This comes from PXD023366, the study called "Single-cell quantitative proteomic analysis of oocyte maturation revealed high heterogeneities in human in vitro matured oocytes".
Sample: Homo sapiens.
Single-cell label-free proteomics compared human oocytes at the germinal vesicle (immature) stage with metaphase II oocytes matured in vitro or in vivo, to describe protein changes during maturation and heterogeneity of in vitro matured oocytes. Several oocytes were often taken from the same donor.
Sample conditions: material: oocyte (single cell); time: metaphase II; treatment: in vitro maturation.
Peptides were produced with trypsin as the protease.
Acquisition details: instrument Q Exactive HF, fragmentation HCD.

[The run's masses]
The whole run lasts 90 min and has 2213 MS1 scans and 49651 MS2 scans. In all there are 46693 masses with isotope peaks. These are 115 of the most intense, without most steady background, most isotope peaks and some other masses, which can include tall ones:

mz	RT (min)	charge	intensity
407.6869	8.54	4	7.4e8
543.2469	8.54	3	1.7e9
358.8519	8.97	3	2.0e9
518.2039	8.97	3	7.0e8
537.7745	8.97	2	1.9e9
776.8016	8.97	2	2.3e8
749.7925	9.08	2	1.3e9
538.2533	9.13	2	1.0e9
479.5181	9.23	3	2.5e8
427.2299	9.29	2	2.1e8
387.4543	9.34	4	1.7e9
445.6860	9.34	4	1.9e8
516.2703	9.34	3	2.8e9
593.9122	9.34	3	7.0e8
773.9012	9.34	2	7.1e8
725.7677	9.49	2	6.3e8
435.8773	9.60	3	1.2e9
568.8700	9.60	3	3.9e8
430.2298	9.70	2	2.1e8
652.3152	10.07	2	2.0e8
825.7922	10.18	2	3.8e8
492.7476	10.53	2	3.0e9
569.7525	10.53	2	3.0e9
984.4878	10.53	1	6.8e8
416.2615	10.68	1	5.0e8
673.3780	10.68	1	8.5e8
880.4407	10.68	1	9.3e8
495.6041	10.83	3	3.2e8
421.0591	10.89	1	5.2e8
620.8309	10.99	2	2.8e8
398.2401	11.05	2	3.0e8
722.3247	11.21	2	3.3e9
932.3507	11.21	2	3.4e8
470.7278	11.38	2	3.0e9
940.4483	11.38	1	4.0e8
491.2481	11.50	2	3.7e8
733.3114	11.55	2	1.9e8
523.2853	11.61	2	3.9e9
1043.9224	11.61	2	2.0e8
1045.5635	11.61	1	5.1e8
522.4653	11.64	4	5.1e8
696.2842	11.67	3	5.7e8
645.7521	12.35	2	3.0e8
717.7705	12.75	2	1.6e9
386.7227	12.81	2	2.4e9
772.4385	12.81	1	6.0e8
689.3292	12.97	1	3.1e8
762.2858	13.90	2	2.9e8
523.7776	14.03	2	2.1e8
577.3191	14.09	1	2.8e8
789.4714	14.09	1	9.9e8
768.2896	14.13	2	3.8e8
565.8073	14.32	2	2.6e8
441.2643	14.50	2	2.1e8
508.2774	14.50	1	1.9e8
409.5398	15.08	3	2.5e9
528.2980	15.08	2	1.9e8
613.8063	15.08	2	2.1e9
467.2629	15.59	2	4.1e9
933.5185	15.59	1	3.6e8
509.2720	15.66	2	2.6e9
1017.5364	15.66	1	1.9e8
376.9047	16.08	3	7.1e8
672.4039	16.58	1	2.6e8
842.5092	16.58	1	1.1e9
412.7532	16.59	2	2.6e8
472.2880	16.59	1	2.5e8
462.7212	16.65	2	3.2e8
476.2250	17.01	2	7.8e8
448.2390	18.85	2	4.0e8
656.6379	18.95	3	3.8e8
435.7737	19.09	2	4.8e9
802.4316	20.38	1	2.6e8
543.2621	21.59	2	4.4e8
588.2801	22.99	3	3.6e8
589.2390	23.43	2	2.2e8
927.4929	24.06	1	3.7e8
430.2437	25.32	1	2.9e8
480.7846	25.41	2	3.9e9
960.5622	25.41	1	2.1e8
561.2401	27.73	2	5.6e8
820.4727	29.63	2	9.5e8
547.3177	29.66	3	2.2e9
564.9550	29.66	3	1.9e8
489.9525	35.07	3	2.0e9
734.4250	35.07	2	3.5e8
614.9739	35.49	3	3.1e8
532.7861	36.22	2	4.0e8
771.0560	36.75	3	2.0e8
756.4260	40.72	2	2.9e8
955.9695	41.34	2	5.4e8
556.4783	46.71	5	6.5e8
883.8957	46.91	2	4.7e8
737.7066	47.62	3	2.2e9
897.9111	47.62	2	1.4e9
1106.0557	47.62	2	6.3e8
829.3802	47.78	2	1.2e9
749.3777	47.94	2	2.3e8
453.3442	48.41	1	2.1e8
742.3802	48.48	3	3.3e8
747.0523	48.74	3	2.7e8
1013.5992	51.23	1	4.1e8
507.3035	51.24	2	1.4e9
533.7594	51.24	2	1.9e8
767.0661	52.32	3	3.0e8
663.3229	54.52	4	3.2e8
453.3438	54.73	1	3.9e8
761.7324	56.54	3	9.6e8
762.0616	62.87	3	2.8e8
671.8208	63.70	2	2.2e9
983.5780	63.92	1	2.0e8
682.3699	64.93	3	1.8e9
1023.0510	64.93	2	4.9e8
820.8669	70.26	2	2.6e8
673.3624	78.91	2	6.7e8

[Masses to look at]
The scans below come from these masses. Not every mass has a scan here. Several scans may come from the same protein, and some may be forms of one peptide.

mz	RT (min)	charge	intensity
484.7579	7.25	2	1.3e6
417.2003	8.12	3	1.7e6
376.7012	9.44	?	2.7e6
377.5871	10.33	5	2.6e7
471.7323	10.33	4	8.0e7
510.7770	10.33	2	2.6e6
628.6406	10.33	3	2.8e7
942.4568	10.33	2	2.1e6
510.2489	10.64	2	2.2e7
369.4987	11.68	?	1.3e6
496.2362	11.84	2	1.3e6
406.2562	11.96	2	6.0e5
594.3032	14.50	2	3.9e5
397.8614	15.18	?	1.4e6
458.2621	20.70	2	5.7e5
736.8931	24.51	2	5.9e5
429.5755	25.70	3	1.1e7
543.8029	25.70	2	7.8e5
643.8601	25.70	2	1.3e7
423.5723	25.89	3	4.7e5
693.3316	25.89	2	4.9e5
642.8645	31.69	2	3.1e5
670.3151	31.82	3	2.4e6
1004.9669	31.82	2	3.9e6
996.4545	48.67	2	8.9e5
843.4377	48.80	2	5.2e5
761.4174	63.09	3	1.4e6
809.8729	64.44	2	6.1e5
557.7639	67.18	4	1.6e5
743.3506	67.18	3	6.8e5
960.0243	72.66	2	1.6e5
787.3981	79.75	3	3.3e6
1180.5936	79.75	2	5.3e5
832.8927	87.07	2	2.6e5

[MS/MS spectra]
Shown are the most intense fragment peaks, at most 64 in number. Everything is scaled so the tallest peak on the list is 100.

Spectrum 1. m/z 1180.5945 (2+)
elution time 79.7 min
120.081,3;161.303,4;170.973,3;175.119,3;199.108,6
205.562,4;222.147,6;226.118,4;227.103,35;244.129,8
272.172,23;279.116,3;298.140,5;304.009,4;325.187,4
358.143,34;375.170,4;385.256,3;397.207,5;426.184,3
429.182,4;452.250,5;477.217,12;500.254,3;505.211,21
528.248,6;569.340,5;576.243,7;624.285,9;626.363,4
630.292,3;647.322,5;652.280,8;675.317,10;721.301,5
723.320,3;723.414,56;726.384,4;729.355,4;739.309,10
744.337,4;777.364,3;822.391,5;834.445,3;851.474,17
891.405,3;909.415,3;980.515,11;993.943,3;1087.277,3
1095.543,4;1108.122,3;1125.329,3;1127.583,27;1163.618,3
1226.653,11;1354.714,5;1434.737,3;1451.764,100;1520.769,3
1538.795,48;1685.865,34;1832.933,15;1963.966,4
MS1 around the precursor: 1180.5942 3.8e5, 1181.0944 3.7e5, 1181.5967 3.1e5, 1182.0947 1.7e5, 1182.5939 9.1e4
Shortlist:
1. VAPEMFFSPQVFEQPGPSIPR (confidence 99%)
Peaks accounted for: {"175.119": "y1", "272.172": "y2", "385.256": "y3", "569.340": "y5", "626.363": "y6", "723.414": "y7", "851.474": "y8", "980.515": "y9", "1127.583": "y10", "1226.653": "y11", "1354.714": "y12", "1451.764": "y13", "726.384": "y13^2", "1538.795": "y14", "1685.865": "y15", "1832.933": "y16", "1963.966": "y17", "1095.543": "y19^2", "397.207": "b4", "528.248": "b5", "675.317": "b6", "822.391": "b7", "909.415": "b8", "834.445": "y8-NH3", "1434.737": "y13-NH3", "891.405": "b8-H2O", "500.254": "a5", "647.322": "a6", "199.108": "int. PE-CO", "226.118": "int. PQ", "227.103": "int. PE", "279.116": "int. MF", "298.140": "int. APE", "325.187": "int. PQV", "358.143": "int. PEM", "426.184": "int. MFF", "429.182": "int. APEM", "452.250": "int. PGPSI", "505.211": "int. PEMF", "652.280": "int. PEMFF", "729.355": "int. PQVFEQ", "739.309": "int. PEMFFS", "120.081": "immonium F"}

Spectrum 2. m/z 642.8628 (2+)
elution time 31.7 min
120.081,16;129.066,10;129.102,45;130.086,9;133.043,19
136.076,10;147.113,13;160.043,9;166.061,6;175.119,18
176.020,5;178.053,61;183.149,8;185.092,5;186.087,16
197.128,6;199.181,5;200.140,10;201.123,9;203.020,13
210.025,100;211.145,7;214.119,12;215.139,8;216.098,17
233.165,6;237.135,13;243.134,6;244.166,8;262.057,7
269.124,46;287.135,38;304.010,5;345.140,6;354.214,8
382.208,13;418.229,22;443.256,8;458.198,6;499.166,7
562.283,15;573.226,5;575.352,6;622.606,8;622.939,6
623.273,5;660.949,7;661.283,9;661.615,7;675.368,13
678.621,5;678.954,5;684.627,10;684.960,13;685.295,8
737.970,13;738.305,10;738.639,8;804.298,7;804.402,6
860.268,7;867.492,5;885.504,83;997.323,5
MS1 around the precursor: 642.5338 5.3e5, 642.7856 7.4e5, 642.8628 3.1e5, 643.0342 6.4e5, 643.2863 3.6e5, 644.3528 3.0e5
Shortlist:
1. ANTIPIIGSPSSK (confidence 99%)
Peaks accounted for: {"147.113": "y1", "418.229": "y4", "562.283": "y6", "675.368": "y7", "885.504": "y9", "443.256": "y9^2", "186.087": "b2", "287.135": "b3", "867.492": "b9", "129.102": "y1-H2O", "130.086": "y1-NH3", "269.124": "b3-H2O", "382.208": "b4-H2O"}

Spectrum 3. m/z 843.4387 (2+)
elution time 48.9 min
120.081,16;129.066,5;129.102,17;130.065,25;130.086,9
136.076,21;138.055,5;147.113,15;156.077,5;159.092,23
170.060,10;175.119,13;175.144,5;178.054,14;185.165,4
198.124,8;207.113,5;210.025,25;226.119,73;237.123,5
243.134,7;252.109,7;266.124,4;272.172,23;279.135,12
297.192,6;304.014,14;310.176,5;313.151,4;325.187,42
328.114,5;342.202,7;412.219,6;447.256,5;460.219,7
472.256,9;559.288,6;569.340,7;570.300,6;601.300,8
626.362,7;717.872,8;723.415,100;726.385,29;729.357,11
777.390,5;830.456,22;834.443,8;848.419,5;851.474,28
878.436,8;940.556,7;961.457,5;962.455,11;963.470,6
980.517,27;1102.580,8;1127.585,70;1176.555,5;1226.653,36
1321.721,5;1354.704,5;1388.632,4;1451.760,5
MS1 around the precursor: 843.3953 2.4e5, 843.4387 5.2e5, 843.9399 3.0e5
Compared with scan 1, this peptide measures about 674.31 Da lighter. The peaks in common include that scan's y7, y8, y9, y10, y11, y12, y13 and y13^2.
Shortlist:
1. FSPQVFEQPGPSIPR (confidence 99%)
Peaks accounted for: {"175.119": "y1", "272.172": "y2", "569.340": "y5", "626.362": "y6", "723.415": "y7", "851.474": "y8", "980.517": "y9", "1127.585": "y10", "1226.653": "y11", "1354.704": "y12", "1451.760": "y13", "726.385": "y13^2", "460.219": "b4", "559.288": "b5", "717.872": "y13-NH3^2", "207.113": "a2", "198.124": "int. PQ-CO", "226.119": "int. PQ", "313.151": "int. SPQ", "325.187": "int. PQV", "412.219": "int. SPQV", "472.256": "int. PQVF", "601.300": "int. PQVFE", "729.357": "int. PQVFEQ", "120.081": "immonium F"}

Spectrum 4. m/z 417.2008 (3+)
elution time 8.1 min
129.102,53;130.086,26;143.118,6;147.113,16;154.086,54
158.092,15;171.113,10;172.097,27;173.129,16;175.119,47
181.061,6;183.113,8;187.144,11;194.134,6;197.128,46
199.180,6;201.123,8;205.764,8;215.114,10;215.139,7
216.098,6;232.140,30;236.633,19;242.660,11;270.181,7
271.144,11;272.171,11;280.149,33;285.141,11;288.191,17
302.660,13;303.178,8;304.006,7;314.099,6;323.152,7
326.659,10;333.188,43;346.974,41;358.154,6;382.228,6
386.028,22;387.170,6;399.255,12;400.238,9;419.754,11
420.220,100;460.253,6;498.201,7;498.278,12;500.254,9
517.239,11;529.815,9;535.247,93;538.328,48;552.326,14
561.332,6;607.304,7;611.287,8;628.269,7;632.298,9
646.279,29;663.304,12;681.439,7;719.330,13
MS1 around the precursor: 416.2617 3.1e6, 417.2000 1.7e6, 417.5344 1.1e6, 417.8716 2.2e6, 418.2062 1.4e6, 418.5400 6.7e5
Shortlist:
1. M(+15.99)KE(-18.01)LSQDSTGR (confidence 65%)
2. M(+15.99)KELS(-18.01)QDSTGR (confidence 20%)
3. anything else (confidence 15%)
Same sequence; the site is what is uncertain.
Peaks accounted for (best match): {"175.119": "y1", "232.140": "y2", "333.188": "y3", "420.220": "y4", "535.247": "y5", "663.304": "y6", "387.170": "b3", "500.254": "b4", "158.092": "y1-NH3", "215.114": "y2-NH3", "517.239": "y5-H2O", "646.279": "y6-NH3", "323.152": "y6-H2O^2", "285.141": "b5-H2O^2"}

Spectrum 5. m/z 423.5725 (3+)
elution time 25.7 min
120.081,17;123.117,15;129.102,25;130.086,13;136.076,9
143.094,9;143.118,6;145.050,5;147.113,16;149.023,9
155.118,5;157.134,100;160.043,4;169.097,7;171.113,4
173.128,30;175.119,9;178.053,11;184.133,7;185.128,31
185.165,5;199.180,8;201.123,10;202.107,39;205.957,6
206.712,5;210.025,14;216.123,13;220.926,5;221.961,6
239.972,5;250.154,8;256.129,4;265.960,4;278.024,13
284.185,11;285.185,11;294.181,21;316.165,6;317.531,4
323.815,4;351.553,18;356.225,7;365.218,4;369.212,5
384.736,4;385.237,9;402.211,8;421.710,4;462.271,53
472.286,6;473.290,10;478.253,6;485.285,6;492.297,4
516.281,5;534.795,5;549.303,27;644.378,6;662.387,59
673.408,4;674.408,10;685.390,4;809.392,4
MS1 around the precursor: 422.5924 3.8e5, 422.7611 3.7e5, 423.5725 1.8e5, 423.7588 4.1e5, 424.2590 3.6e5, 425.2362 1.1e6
Shortlist:
1. TVIIDHGS(-18.01)GFLK (confidence 20%)
2. TVIID(-18.01)HGSGFLK (confidence 15%)
3. anything else (confidence 65%)
Same sequence; the site is what is uncertain.
Peaks accounted for (best match): {"147.113": "y1", "421.710": "y8^2", "478.253": "y9^2", "534.795": "y10^2", "201.123": "b2", "129.102": "y1-H2O", "130.086": "y1-NH3", "516.281": "y5-NH3", "173.128": "a2", "120.081": "immonium F"}

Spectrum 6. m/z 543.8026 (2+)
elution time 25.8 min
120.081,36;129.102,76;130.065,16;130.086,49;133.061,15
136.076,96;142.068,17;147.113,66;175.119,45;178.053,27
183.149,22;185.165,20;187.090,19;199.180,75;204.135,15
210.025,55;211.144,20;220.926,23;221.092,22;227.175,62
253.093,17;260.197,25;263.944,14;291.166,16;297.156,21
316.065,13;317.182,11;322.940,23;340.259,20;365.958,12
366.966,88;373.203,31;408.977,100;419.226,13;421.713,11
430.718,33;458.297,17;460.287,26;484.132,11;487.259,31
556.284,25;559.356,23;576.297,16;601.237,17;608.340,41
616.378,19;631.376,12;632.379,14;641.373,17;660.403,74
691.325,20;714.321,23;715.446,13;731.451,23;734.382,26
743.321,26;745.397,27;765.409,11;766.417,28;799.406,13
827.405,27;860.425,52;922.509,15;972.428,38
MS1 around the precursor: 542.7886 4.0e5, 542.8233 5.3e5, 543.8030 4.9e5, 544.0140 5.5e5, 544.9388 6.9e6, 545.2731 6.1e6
Shortlist:
1. IIDHGSGFLK (confidence 99%)
Peaks accounted for: {"147.113": "y1", "260.197": "y2", "608.340": "y6", "745.397": "y7", "373.203": "y7^2", "860.425": "y8", "430.718": "y8^2", "487.259": "y9^2", "227.175": "b2", "827.405": "b8", "129.102": "y1-H2O", "130.086": "y1-NH3", "421.713": "y8-H2O^2", "199.180": "a2", "799.406": "a8", "120.081": "immonium F"}

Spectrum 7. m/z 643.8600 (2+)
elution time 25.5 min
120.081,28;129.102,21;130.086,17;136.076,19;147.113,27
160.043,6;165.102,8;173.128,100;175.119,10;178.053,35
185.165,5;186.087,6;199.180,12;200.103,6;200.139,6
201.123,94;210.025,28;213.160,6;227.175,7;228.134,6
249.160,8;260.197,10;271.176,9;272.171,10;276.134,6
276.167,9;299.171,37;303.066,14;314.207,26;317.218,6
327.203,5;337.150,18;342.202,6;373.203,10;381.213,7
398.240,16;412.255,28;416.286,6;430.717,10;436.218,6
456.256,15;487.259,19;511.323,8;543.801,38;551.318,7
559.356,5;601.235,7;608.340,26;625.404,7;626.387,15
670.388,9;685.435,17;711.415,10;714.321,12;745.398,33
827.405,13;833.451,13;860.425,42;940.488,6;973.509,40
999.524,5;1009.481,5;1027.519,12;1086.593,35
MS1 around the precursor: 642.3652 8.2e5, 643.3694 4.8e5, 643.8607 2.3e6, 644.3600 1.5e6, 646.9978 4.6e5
Against scan 6, this peptide measures about 200.11 Da heavier. The two peak together, so the shorter may have broken off the longer in the ion source. Recurring here: scan 6's y1, y2, y6, y7, y7^2, y8, y8^2 and y9^2. Shifted by that mass: scan 6's b8 to 1027.519 (b10 here).
Shortlist:
1. TVIIDHGSGFLK (confidence 99%)
Peaks accounted for: {"147.113": "y1", "260.197": "y2", "551.318": "y5", "608.340": "y6", "745.398": "y7", "373.203": "y7^2", "860.425": "y8", "430.717": "y8^2", "973.509": "y9", "487.259": "y9^2", "1086.593": "y10", "543.801": "y10^2", "201.123": "b2", "314.207": "b3", "1027.519": "b10", "129.102": "y1-H2O", "130.086": "y1-NH3", "173.128": "a2", "999.524": "a10", "185.165": "int. VI-CO", "199.180": "int. II-CO", "213.160": "int. VI", "227.175": "int. II", "342.202": "int. IID", "120.081": "immonium F"}

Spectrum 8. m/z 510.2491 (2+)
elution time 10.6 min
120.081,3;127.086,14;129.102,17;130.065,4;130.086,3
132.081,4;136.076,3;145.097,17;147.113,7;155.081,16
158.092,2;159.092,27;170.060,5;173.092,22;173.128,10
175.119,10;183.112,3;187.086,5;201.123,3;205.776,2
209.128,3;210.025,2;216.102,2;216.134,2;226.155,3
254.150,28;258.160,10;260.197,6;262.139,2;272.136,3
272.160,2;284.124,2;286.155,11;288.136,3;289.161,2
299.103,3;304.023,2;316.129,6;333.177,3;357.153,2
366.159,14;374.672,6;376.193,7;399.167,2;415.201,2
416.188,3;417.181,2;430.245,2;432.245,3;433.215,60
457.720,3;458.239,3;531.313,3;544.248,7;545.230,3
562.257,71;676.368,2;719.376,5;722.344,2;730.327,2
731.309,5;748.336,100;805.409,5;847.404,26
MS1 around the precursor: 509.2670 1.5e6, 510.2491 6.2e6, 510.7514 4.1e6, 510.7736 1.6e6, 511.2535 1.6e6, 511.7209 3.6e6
Shortlist:
1. ATVWEGSNR (confidence 99%)
Peaks accounted for: {"175.119": "y1", "289.161": "y2", "376.193": "y3", "433.215": "y4", "562.257": "y5", "748.336": "y6", "374.672": "y6^2", "847.404": "y7", "173.092": "b2", "272.160": "b3", "458.239": "b4", "158.092": "y1-NH3", "272.136": "y2-NH3", "415.201": "y4-H2O", "416.188": "y4-NH3", "544.248": "y5-H2O", "545.230": "y5-NH3", "730.327": "y6-H2O", "731.309": "y6-NH3", "366.159": "y6-NH3^2", "155.081": "b2-H2O", "254.150": "b3-H2O", "145.097": "a2", "430.245": "a4", "173.128": "int. TV-CO", "183.112": "int. TV-H2O", "201.123": "int. TV", "258.160": "int. VW-CO", "286.155": "int. VW", "288.136": "int. WE-CO", "316.129": "int. WE", "159.092": "immonium W"}

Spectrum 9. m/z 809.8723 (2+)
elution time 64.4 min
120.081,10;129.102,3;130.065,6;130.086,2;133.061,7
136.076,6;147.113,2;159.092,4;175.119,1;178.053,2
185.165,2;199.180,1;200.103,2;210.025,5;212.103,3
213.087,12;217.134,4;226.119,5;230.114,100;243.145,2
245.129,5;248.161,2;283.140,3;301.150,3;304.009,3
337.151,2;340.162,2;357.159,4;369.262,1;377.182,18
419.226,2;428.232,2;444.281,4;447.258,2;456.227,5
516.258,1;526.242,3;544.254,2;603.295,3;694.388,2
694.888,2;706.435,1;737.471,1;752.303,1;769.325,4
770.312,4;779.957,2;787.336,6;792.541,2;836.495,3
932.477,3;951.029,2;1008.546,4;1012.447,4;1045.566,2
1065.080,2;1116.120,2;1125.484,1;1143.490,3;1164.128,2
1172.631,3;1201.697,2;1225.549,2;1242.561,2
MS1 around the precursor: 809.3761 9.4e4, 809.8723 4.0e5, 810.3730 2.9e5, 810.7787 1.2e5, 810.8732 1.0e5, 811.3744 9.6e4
Shortlist:
1. AGTAGWNEPQMVFPN (confidence 99%)
Peaks accounted for: {"133.061": "y1", "377.182": "y3", "230.114": "b3", "301.150": "b4", "544.254": "b6", "787.336": "b8", "1012.447": "b10", "1143.490": "b11", "1242.561": "b12", "213.087": "y2-NH3", "212.103": "b3-H2O", "283.140": "b4-H2O", "340.162": "b5-H2O", "526.242": "b6-H2O", "769.325": "b8-H2O", "770.312": "b8-NH3", "1125.484": "b11-H2O", "516.258": "a6", "217.134": "int. FP-CO", "226.119": "int. PQ", "245.129": "int. FP", "357.159": "int. PQM", "456.227": "int. PQMV", "603.295": "int. PQMVF", "120.081": "immonium F", "159.092": "immonium W"}

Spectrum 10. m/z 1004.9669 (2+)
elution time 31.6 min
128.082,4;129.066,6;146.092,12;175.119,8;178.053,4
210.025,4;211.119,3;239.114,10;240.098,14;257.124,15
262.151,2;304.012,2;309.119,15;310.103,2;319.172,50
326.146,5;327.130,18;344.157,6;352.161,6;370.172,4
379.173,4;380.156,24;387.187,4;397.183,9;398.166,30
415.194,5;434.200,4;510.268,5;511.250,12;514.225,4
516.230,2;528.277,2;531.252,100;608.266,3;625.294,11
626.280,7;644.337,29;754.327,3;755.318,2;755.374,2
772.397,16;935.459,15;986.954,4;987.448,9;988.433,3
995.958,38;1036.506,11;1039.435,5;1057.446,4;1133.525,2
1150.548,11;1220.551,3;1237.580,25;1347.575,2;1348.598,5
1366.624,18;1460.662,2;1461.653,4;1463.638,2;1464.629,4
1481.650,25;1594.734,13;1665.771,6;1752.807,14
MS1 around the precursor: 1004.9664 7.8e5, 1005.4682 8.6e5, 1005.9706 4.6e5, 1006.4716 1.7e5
Shortlist:
1. QQSALDESNTYQLPDGSR (confidence 99%)
Peaks accounted for: {"175.119": "y1", "262.151": "y2", "319.172": "y3", "434.200": "y4", "531.252": "y5", "644.337": "y6", "772.397": "y7", "935.459": "y8", "1036.506": "y9", "1150.548": "y10", "1237.580": "y11", "1366.624": "y12", "1481.650": "y13", "1594.734": "y14", "1665.771": "y15", "1752.807": "y16", "257.124": "b2", "344.157": "b3", "415.194": "b4", "528.277": "b5", "514.225": "y5-NH3", "755.374": "y7-NH3", "1133.525": "y10-NH3", "1220.551": "y11-NH3", "1463.638": "y13-H2O", "1464.629": "y13-NH3", "239.114": "b2-H2O", "240.098": "b2-NH3", "326.146": "b3-H2O", "327.130": "b3-NH3", "397.183": "b4-H2O", "398.166": "b4-NH3", "510.268": "b5-H2O", "511.250": "b5-NH3", "625.294": "b6-H2O", "626.280": "b6-NH3", "755.318": "b7-NH3", "1057.446": "b10-NH3", "1347.575": "b12-H2O", "1460.662": "b13-H2O", "1461.653": "b13-NH3", "995.958": "precursor-H2O^2", "387.187": "int. SALD"}

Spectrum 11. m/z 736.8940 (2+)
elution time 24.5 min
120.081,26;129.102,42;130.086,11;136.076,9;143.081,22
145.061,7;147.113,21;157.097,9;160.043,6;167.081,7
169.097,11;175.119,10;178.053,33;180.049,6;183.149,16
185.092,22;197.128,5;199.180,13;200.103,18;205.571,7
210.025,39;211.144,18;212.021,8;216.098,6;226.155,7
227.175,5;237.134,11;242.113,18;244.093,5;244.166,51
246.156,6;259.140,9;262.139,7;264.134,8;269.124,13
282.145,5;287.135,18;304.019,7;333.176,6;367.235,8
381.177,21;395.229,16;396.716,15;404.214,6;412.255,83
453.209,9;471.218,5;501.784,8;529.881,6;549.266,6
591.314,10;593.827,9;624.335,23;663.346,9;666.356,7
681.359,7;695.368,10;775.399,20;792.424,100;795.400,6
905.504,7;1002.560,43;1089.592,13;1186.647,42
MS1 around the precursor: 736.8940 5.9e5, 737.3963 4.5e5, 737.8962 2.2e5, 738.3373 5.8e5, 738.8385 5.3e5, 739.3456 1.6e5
Shortlist:
1. AAGSPSPLPAPDPAPK (confidence 99%)
Peaks accounted for: {"147.113": "y1", "244.166": "y2", "412.255": "y4", "624.335": "y6", "695.368": "y7", "792.424": "y8", "396.716": "y8^2", "905.504": "y9", "1002.560": "y10", "501.784": "y10^2", "1089.592": "y11", "1186.647": "y12", "593.827": "y12^2", "143.081": "b2", "200.103": "b3", "287.135": "b4", "471.218": "b6", "681.359": "b8", "129.102": "y1-H2O", "130.086": "y1-NH3", "226.155": "y2-H2O", "395.229": "y4-NH3", "775.399": "y8-NH3", "269.124": "b4-H2O", "453.209": "b6-H2O", "663.346": "b8-H2O", "259.140": "a4", "145.061": "int. GS", "157.097": "int. SP-CO", "167.081": "int. SP-H2O", "169.097": "int. PA", "183.149": "int. PL-CO", "185.092": "int. SP", "211.144": "int. PL", "216.098": "int. AGS", "242.113": "int. GSP", "264.134": "int. PSP-H2O", "282.145": "int. PSP", "381.177": "int. PAPD", "549.266": "int. PAPDPA", "591.314": "int. PLPAPD"}

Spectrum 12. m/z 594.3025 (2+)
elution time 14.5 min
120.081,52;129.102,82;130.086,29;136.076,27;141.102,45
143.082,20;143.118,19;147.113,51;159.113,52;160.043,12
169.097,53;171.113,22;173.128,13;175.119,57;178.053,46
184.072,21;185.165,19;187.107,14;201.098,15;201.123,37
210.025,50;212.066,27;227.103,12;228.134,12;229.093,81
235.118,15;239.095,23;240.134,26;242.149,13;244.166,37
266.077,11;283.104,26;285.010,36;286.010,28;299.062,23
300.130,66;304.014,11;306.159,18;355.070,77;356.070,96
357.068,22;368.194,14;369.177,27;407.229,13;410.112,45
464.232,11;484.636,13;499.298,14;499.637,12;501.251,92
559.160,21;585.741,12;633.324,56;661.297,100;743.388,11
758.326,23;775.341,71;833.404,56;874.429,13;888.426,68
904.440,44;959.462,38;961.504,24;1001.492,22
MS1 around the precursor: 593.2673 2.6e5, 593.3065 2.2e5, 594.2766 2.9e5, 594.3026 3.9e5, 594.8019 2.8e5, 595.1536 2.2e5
Shortlist:
1. SVPAAEPEYPK (confidence 99%)
Peaks accounted for: {"147.113": "y1", "244.166": "y2", "407.229": "y3", "633.324": "y5", "833.404": "y7", "904.440": "y8", "1001.492": "y9", "501.251": "y9^2", "187.107": "b2", "129.102": "y1-H2O", "130.086": "y1-NH3", "169.097": "b2-H2O", "159.113": "a2", "240.134": "int. PAA", "369.177": "int. PAAE", "136.076": "immonium Y"}

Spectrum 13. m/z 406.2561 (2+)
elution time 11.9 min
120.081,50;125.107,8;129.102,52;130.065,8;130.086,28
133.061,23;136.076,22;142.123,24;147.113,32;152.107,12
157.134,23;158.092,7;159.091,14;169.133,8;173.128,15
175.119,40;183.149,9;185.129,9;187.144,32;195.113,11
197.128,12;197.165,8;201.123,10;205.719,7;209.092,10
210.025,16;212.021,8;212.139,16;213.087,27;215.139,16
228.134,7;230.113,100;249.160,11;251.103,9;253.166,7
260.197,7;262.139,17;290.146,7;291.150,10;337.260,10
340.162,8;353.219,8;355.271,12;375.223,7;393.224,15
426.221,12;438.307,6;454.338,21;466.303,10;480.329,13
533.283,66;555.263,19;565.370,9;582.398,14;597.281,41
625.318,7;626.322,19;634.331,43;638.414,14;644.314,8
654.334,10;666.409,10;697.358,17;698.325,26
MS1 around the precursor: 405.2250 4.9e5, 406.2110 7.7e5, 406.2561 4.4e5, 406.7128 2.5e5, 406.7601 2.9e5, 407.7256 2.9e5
Shortlist:
1. KLIVQPN (confidence 90%)
Peaks accounted for: {"133.061": "y1", "230.113": "y2", "355.271": "b3", "454.338": "b4", "582.398": "b5", "213.087": "y2-NH3", "340.162": "y3-H2O", "337.260": "b3-H2O", "565.370": "b5-NH3"}

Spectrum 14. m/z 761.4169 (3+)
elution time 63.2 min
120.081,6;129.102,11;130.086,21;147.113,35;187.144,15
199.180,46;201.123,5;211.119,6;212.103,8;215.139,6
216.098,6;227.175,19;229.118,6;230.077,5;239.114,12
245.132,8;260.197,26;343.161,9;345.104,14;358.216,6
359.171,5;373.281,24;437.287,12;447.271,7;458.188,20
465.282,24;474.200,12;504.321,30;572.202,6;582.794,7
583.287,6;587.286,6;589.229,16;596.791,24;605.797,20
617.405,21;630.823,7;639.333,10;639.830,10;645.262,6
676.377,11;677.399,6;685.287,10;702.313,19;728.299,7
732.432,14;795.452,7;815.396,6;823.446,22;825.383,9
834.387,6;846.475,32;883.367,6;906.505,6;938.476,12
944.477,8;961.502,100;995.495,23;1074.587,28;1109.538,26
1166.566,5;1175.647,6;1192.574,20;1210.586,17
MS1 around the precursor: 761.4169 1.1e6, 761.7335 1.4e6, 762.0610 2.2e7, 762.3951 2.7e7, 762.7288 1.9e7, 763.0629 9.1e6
Shortlist:
1. FPDNDLLRHLRLVTQDAEK selected as M+2 (confidence 85%)
2. anything else (confidence 15%)
Peaks accounted for: {"147.113": "y1", "245.132": "b2", "474.200": "b4", "589.229": "b5", "702.313": "b6", "815.396": "b7", "795.452": "b13^2", "129.102": "y1-H2O", "130.086": "y1-NH3", "572.202": "b5-NH3", "685.287": "b6-NH3", "120.081": "immonium F"}

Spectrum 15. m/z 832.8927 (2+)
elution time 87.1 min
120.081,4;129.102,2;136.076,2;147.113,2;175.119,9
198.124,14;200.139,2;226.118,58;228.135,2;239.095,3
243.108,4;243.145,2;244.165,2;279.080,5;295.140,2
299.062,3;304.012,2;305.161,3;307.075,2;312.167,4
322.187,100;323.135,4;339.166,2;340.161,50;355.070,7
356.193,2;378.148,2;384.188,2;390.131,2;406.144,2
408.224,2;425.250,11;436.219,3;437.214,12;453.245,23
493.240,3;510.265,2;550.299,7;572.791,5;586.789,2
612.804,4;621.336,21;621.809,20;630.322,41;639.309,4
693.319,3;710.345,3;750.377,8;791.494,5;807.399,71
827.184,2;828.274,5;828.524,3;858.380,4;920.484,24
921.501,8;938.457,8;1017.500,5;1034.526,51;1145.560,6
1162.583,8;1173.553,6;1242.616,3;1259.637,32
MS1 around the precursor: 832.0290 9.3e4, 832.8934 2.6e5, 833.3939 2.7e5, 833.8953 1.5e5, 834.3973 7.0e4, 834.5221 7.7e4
Shortlist:
1. C(+39.99)YVPQNLGEALDFR (confidence 75%)
2. anything else (confidence 25%)
Peaks accounted for: {"175.119": "y1", "322.187": "y2", "437.214": "y3", "550.299": "y4", "621.336": "y5", "750.377": "y6", "807.399": "y7", "920.484": "y8", "1034.526": "y9", "1162.583": "y10", "1259.637": "y11", "630.322": "y11^2", "307.075": "b2", "406.144": "b3", "858.380": "b7", "305.161": "y2-NH3", "1017.500": "y9-NH3", "1145.560": "y10-NH3", "572.791": "y10-H2O^2", "1242.616": "y11-NH3", "621.809": "y11-NH3^2", "279.080": "a2", "378.148": "a3", "198.124": "int. PQ-CO", "200.139": "int. NL-CO", "226.118": "int. PQ", "228.135": "int. NL", "243.108": "int. QN", "340.161": "int. PQN", "356.193": "int. QNL", "453.245": "int. PQNL", "510.265": "int. PQNLG", "639.309": "int. PQNLGE", "120.081": "immonium F", "136.076": "immonium Y"}

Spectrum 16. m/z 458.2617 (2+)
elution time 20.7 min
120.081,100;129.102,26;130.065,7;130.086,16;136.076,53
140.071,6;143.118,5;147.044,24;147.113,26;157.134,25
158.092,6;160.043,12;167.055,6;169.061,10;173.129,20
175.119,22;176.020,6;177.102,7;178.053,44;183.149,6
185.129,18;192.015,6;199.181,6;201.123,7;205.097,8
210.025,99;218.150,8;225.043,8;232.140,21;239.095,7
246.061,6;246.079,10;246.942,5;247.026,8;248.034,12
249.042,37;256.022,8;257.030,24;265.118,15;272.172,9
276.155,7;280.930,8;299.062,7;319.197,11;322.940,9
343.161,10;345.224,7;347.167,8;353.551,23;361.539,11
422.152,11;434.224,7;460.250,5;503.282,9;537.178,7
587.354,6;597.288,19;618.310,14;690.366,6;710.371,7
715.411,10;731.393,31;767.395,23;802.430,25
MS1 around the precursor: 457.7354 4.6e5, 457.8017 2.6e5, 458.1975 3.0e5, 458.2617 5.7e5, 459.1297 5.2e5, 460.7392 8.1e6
Shortlist:
1. IAIDNLEK (confidence 98%)
Peaks accounted for: {"147.113": "y1", "276.155": "y2", "503.282": "y4", "618.310": "y5", "731.393": "y6", "802.430": "y7", "185.129": "b2", "129.102": "y1-H2O", "130.086": "y1-NH3", "157.134": "a2"}

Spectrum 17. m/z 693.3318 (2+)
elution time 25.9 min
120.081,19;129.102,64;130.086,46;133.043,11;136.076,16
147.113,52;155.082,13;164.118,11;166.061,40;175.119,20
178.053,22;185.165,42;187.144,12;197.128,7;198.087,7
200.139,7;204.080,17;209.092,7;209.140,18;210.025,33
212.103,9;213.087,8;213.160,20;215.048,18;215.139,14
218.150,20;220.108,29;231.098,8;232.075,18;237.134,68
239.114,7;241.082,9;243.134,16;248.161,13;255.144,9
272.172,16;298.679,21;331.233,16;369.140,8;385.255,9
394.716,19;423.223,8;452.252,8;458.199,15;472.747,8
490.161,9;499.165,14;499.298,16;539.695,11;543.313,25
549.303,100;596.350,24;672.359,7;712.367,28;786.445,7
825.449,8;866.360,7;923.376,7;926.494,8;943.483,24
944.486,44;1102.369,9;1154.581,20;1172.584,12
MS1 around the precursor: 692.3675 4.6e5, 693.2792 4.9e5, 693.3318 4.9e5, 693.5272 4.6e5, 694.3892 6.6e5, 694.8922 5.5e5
Shortlist:
1. AC(+57.02)GGNTLYPGFTK (confidence 99%)
Peaks accounted for: {"147.113": "y1", "248.161": "y2", "452.252": "y4", "549.303": "y5", "712.367": "y6", "825.449": "y7", "926.494": "y8", "1154.581": "y11", "232.075": "b2", "129.102": "y1-H2O", "130.086": "y1-NH3", "204.080": "a2", "120.081": "immonium F", "133.043": "immonium C(cam)", "136.076": "immonium Y"}

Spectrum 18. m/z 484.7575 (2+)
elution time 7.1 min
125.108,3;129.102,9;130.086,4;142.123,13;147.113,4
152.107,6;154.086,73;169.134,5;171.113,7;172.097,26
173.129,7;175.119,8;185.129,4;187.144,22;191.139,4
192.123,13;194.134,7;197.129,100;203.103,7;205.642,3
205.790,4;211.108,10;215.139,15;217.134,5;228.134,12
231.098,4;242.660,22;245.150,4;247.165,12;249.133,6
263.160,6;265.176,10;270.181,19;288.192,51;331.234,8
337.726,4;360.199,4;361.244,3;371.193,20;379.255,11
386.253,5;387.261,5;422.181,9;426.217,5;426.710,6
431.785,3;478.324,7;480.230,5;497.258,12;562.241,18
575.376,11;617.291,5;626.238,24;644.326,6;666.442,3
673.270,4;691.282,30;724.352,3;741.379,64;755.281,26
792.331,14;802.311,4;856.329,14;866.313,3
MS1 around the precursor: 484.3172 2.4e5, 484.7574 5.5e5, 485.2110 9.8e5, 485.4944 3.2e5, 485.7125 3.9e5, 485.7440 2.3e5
Shortlist:
1. VQPFHQGR (confidence 99%)
Peaks accounted for: {"175.119": "y1", "360.199": "y3", "497.258": "y4", "249.133": "y4^2", "644.326": "y5", "741.379": "y6", "371.193": "y6^2", "228.134": "b2", "480.230": "y4-NH3", "724.352": "y6-NH3", "426.710": "y7-NH3^2", "211.108": "b2-NH3"}

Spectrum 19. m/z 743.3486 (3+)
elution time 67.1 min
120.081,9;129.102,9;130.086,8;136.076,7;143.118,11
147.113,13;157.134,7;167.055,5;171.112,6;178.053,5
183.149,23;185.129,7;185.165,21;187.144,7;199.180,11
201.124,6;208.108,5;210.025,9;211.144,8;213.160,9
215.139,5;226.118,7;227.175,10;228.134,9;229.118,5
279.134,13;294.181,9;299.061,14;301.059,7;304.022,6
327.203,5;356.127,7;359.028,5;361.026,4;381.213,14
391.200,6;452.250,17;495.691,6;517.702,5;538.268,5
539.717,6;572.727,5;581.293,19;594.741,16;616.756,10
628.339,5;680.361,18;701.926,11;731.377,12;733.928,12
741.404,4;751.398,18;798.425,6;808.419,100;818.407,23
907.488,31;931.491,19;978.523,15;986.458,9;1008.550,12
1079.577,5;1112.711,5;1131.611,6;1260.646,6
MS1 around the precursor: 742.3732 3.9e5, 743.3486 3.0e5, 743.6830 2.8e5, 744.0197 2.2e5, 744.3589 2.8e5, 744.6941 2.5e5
Shortlist:
1. LAPITSDPTEATAVGAVEASFK + an iron(III) ion in place of three protons (+52.911 Da) (site open) (confidence 90%)
Peaks accounted for: {"147.113": "y1", "294.181": "y2", "381.213": "y3", "452.250": "y4", "581.293": "y5", "680.361": "y6", "751.398": "y7", "808.419": "y8", "907.488": "y9", "978.523": "y10", "1079.577": "y11", "185.129": "b2", "129.102": "y1-H2O", "130.086": "y1-NH3", "157.134": "a2", "143.118": "int. AV-CO", "171.112": "int. AV", "183.149": "int. PI-CO", "187.144": "int. IT-CO", "201.124": "int. VE-CO", "211.144": "int. PI", "215.139": "int. IT", "228.134": "int. AVG", "229.118": "int. VE", "327.203": "int. VGAV", "120.081": "immonium F"}

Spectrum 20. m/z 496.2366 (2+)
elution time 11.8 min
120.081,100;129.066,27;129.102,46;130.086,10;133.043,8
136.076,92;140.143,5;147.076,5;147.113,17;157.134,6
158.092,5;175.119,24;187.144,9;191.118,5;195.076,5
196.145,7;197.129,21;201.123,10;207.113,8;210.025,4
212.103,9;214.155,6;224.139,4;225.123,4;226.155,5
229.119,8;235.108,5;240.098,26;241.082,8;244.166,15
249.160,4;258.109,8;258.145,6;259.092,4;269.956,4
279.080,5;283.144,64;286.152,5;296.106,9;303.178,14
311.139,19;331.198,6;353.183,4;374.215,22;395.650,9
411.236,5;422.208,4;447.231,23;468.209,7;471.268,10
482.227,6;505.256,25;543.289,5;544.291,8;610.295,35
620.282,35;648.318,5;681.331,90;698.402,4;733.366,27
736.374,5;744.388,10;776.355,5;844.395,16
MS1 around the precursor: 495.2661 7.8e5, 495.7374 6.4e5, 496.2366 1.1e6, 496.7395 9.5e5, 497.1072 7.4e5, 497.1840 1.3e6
Shortlist:
1. FYAYGQSR (confidence 95%)
Peaks accounted for: {"175.119": "y1", "447.231": "y4", "610.295": "y5", "681.331": "y6", "844.395": "y7", "311.139": "b2", "158.092": "y1-NH3", "283.144": "a2", "207.113": "int. YA-CO", "235.108": "int. YA", "120.081": "immonium F", "136.076": "immonium Y"}
Looks chimeric with: EQLDMAGAR (2+, m/z 495.74): b2 258.109, y3 303.178, y4 374.215, y5 505.256, y6 620.282, y7 733.366

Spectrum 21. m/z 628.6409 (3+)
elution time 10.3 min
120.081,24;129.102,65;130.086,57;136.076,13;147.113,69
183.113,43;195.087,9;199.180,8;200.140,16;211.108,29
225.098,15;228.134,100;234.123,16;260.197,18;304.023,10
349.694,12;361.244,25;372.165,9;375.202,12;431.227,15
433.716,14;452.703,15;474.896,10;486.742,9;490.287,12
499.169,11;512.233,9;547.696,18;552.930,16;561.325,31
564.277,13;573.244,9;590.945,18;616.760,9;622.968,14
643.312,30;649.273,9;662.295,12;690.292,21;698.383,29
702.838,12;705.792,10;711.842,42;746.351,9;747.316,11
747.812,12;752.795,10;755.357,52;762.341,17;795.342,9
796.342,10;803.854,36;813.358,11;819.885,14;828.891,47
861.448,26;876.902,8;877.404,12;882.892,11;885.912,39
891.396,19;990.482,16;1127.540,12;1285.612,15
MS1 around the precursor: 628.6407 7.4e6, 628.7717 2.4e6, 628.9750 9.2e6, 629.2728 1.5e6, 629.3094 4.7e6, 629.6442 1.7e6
Shortlist:
1. LNFSHGTHEYHAETIK (confidence 99%)
Peaks accounted for: {"147.113": "y1", "260.197": "y2", "361.244": "y3", "490.287": "y4", "561.325": "y5", "698.383": "y6", "349.694": "y6^2", "861.448": "y7", "431.227": "y7^2", "990.482": "y8", "1127.540": "y9", "564.277": "y9^2", "1285.612": "y11", "643.312": "y11^2", "711.842": "y12^2", "755.357": "y13^2", "828.891": "y14^2", "552.930": "y14^3", "885.912": "y15^2", "590.945": "y15^3", "228.134": "b2", "375.202": "b3", "512.233": "b9^2", "662.295": "b11^2", "762.341": "b13^2", "129.102": "y1-H2O", "130.086": "y1-NH3", "486.742": "y8-H2O^2", "702.838": "y12-H2O^2", "746.351": "y13-H2O^2", "819.885": "y14-H2O^2", "876.902": "y15-H2O^2", "211.108": "b2-NH3", "803.854": "b14-H2O^2", "200.140": "a2", "622.968": "precursor-NH3^3", "195.087": "int. HG", "225.098": "int. SH", "372.165": "int. FSH", "120.081": "immonium F", "136.076": "immonium Y", "877.404": "y15-H2O^2 isotope"}

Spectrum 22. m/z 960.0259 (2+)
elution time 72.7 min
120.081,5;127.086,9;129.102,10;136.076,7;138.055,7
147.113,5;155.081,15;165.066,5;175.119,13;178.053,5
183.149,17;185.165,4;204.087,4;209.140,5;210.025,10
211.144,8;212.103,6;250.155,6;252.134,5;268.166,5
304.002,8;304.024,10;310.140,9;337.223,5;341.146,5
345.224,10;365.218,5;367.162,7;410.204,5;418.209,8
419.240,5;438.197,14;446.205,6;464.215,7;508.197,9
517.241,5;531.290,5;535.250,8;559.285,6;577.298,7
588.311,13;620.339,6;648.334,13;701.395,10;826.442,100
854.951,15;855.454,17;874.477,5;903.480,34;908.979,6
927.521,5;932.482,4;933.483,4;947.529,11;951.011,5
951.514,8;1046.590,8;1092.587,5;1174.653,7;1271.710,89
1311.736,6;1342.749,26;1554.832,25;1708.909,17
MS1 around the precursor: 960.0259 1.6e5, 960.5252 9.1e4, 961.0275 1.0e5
Shortlist:
1. LPGPPDAPGAVFVLGGEGLR (confidence 99%)
Peaks accounted for: {"175.119": "y1", "345.224": "y3", "531.290": "y5", "588.311": "y6", "701.395": "y7", "947.529": "y9", "1046.590": "y10", "1174.653": "y12", "1271.710": "y13", "1342.749": "y14", "1554.832": "y16", "826.442": "y17^2", "1708.909": "y18", "854.951": "y18^2", "903.480": "y19^2", "211.144": "b2", "268.166": "b3", "365.218": "b4", "577.298": "b6", "648.334": "b7", "250.155": "b3-H2O", "559.285": "b6-H2O", "183.149": "a2", "337.223": "a4", "620.339": "a7", "951.011": "precursor-H2O^2", "951.514": "precursor-NH3^2", "127.086": "int. PG-CO", "155.081": "int. PG", "252.134": "int. PGP", "310.140": "int. PPD", "341.146": "int. DAPG", "367.162": "int. GPPD", "438.197": "int. PDAPG", "464.215": "int. PGPPD", "535.250": "int. PGPPDA", "120.081": "immonium F", "855.454": "y18^2 isotope"}

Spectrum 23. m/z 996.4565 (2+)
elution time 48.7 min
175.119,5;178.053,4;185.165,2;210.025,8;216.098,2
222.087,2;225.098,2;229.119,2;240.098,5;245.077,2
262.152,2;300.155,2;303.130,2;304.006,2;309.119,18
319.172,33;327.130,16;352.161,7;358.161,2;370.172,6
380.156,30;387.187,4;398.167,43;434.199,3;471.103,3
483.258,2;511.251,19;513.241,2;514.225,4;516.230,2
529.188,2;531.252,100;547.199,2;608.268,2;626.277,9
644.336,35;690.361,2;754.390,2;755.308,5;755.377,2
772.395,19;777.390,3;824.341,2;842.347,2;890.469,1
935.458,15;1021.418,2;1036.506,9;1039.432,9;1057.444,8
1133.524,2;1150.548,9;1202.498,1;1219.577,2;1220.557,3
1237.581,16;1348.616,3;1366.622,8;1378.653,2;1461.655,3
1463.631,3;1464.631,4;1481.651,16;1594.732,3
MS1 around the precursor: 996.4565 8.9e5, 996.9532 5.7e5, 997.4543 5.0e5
Compared with scan 10, the neutral mass is about 17.02 Da lighter. Recurring here: that scan's y7, y8, y9, y10, y11, y12, y13 and y14. Shifted by that mass: that scan's b2 to 240.098, b3 to 327.130, b4 to 398.167, b5 to 511.251.
Shortlist:
1. (-17.03)-QQSALDESNTYQLPDGSR (confidence 99%)
Peaks accounted for: {"175.119": "y1", "262.152": "y2", "319.172": "y3", "434.199": "y4", "531.252": "y5", "644.336": "y6", "772.395": "y7", "935.458": "y8", "1036.506": "y9", "1150.548": "y10", "1237.581": "y11", "1366.622": "y12", "1481.651": "y13", "1594.732": "y14", "240.098": "b2", "327.130": "b3", "398.167": "b4", "511.251": "b5", "626.277": "b6", "842.347": "b8", "1057.444": "b10", "1461.655": "b13", "513.241": "y5-H2O", "514.225": "y5-NH3", "754.390": "y7-H2O", "1133.524": "y10-NH3", "1219.577": "y11-H2O", "1220.557": "y11-NH3", "1348.616": "y12-H2O", "1463.631": "y13-H2O", "1464.631": "y13-NH3", "222.087": "b2-H2O", "309.119": "b3-H2O", "380.156": "b4-H2O", "608.268": "b6-H2O", "824.341": "b8-H2O", "1039.432": "b10-H2O", "1202.498": "b11-H2O", "370.172": "a4", "483.258": "a5", "216.098": "int. QS", "229.119": "int. LD", "245.077": "int. DE", "300.155": "int. ALD", "303.130": "int. SNT", "358.161": "int. LDE", "387.187": "int. SALD"}

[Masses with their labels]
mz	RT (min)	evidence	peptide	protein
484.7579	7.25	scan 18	VQPFHQGR	ACTL8
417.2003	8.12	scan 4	M(+15.99)KE(-18.01)LSQDSTGR (site uncertain)	SMS
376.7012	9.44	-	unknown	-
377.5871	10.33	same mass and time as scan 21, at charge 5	LNFSHGTHEYHAETIK	PKM
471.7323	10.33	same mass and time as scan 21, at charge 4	LNFSHGTHEYHAETIK	PKM
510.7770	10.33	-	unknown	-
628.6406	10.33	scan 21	LNFSHGTHEYHAETIK	PKM
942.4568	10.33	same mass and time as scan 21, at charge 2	LNFSHGTHEYHAETIK	PKM
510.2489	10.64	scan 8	ATVWEGSNR	ACTL8
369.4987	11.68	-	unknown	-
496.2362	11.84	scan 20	FYAYGQSR	FAM13A
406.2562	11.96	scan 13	KLIVQPN	DPP3
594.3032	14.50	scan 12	SVPAAEPEYPK	AK2
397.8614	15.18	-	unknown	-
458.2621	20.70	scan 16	IAIDNLEK	BNIP1
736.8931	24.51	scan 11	AAGSPSPLPAPDPAPK	ASPSCR1
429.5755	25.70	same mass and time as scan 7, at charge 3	TVIIDHGSGFLK	ACTL8
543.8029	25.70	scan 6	IIDHGSGFLK	ACTL8
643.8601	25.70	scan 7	TVIIDHGSGFLK	ACTL8
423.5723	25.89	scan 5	TVIIDHGS(-18.01)GFLK (only a guess)	ACTL8, if the peptide is right
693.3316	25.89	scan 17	AC(+57.02)GGNTLYPGFTK	ACTL8
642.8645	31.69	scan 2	ANTIPIIGSPSSK	FAM13A
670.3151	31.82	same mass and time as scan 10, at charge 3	QQSALDESNTYQLPDGSR	ACTL8
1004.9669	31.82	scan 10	QQSALDESNTYQLPDGSR	ACTL8
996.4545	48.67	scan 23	(-17.03)-QQSALDESNTYQLPDGSR	ACTL8
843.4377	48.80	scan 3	FSPQVFEQPGPSIPR	ACTL8
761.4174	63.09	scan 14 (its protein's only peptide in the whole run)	FPDNDLLRHLRLVTQDAEK selected as M+2	KDM5B (rests on one peptide)
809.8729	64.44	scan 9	AGTAGWNEPQMVFPN	ACTL8
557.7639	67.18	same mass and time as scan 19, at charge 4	LAPITSDPTEATAVGAVEASFK, carrying an iron(III) ion in place of three protons (+52.911 Da) at an undetermined site	PKM
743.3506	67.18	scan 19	LAPITSDPTEATAVGAVEASFK + an iron(III) ion in place of three protons (+52.911 Da) (site open)	PKM
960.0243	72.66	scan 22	LPGPPDAPGAVFVLGGEGLR	PDXP
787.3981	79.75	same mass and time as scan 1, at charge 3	VAPEMFFSPQVFEQPGPSIPR	ACTL8
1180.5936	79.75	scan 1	VAPEMFFSPQVFEQPGPSIPR	ACTL8
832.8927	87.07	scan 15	C(+39.99)YVPQNLGEALDFR (uncertain)	ACTL8, if the peptide is right

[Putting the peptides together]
- Scans 1, 3, 6, 7, 8, 9, 10, 17, 18 and 23: 9 peptides of Actin-like protein 8 (ACTL8, Q9H568). These scans cover residues 5-31, 157-164, 228-245, 254-274, 297-309 and 325-333 of its 366 residues. Scans 5 and 15 may belong here too.
- Scans 2 and 20: 2 peptides of Protein FAM13A (FAM13A, O94988). These scans cover residues 620-627 and 848-860 of its 1023 residues.
- Scans 19 and 21: 2 peptides of Pyruvate kinase PKM (PKM, P14618). These scans cover residues 74-89 and 401-422 of its 531 residues.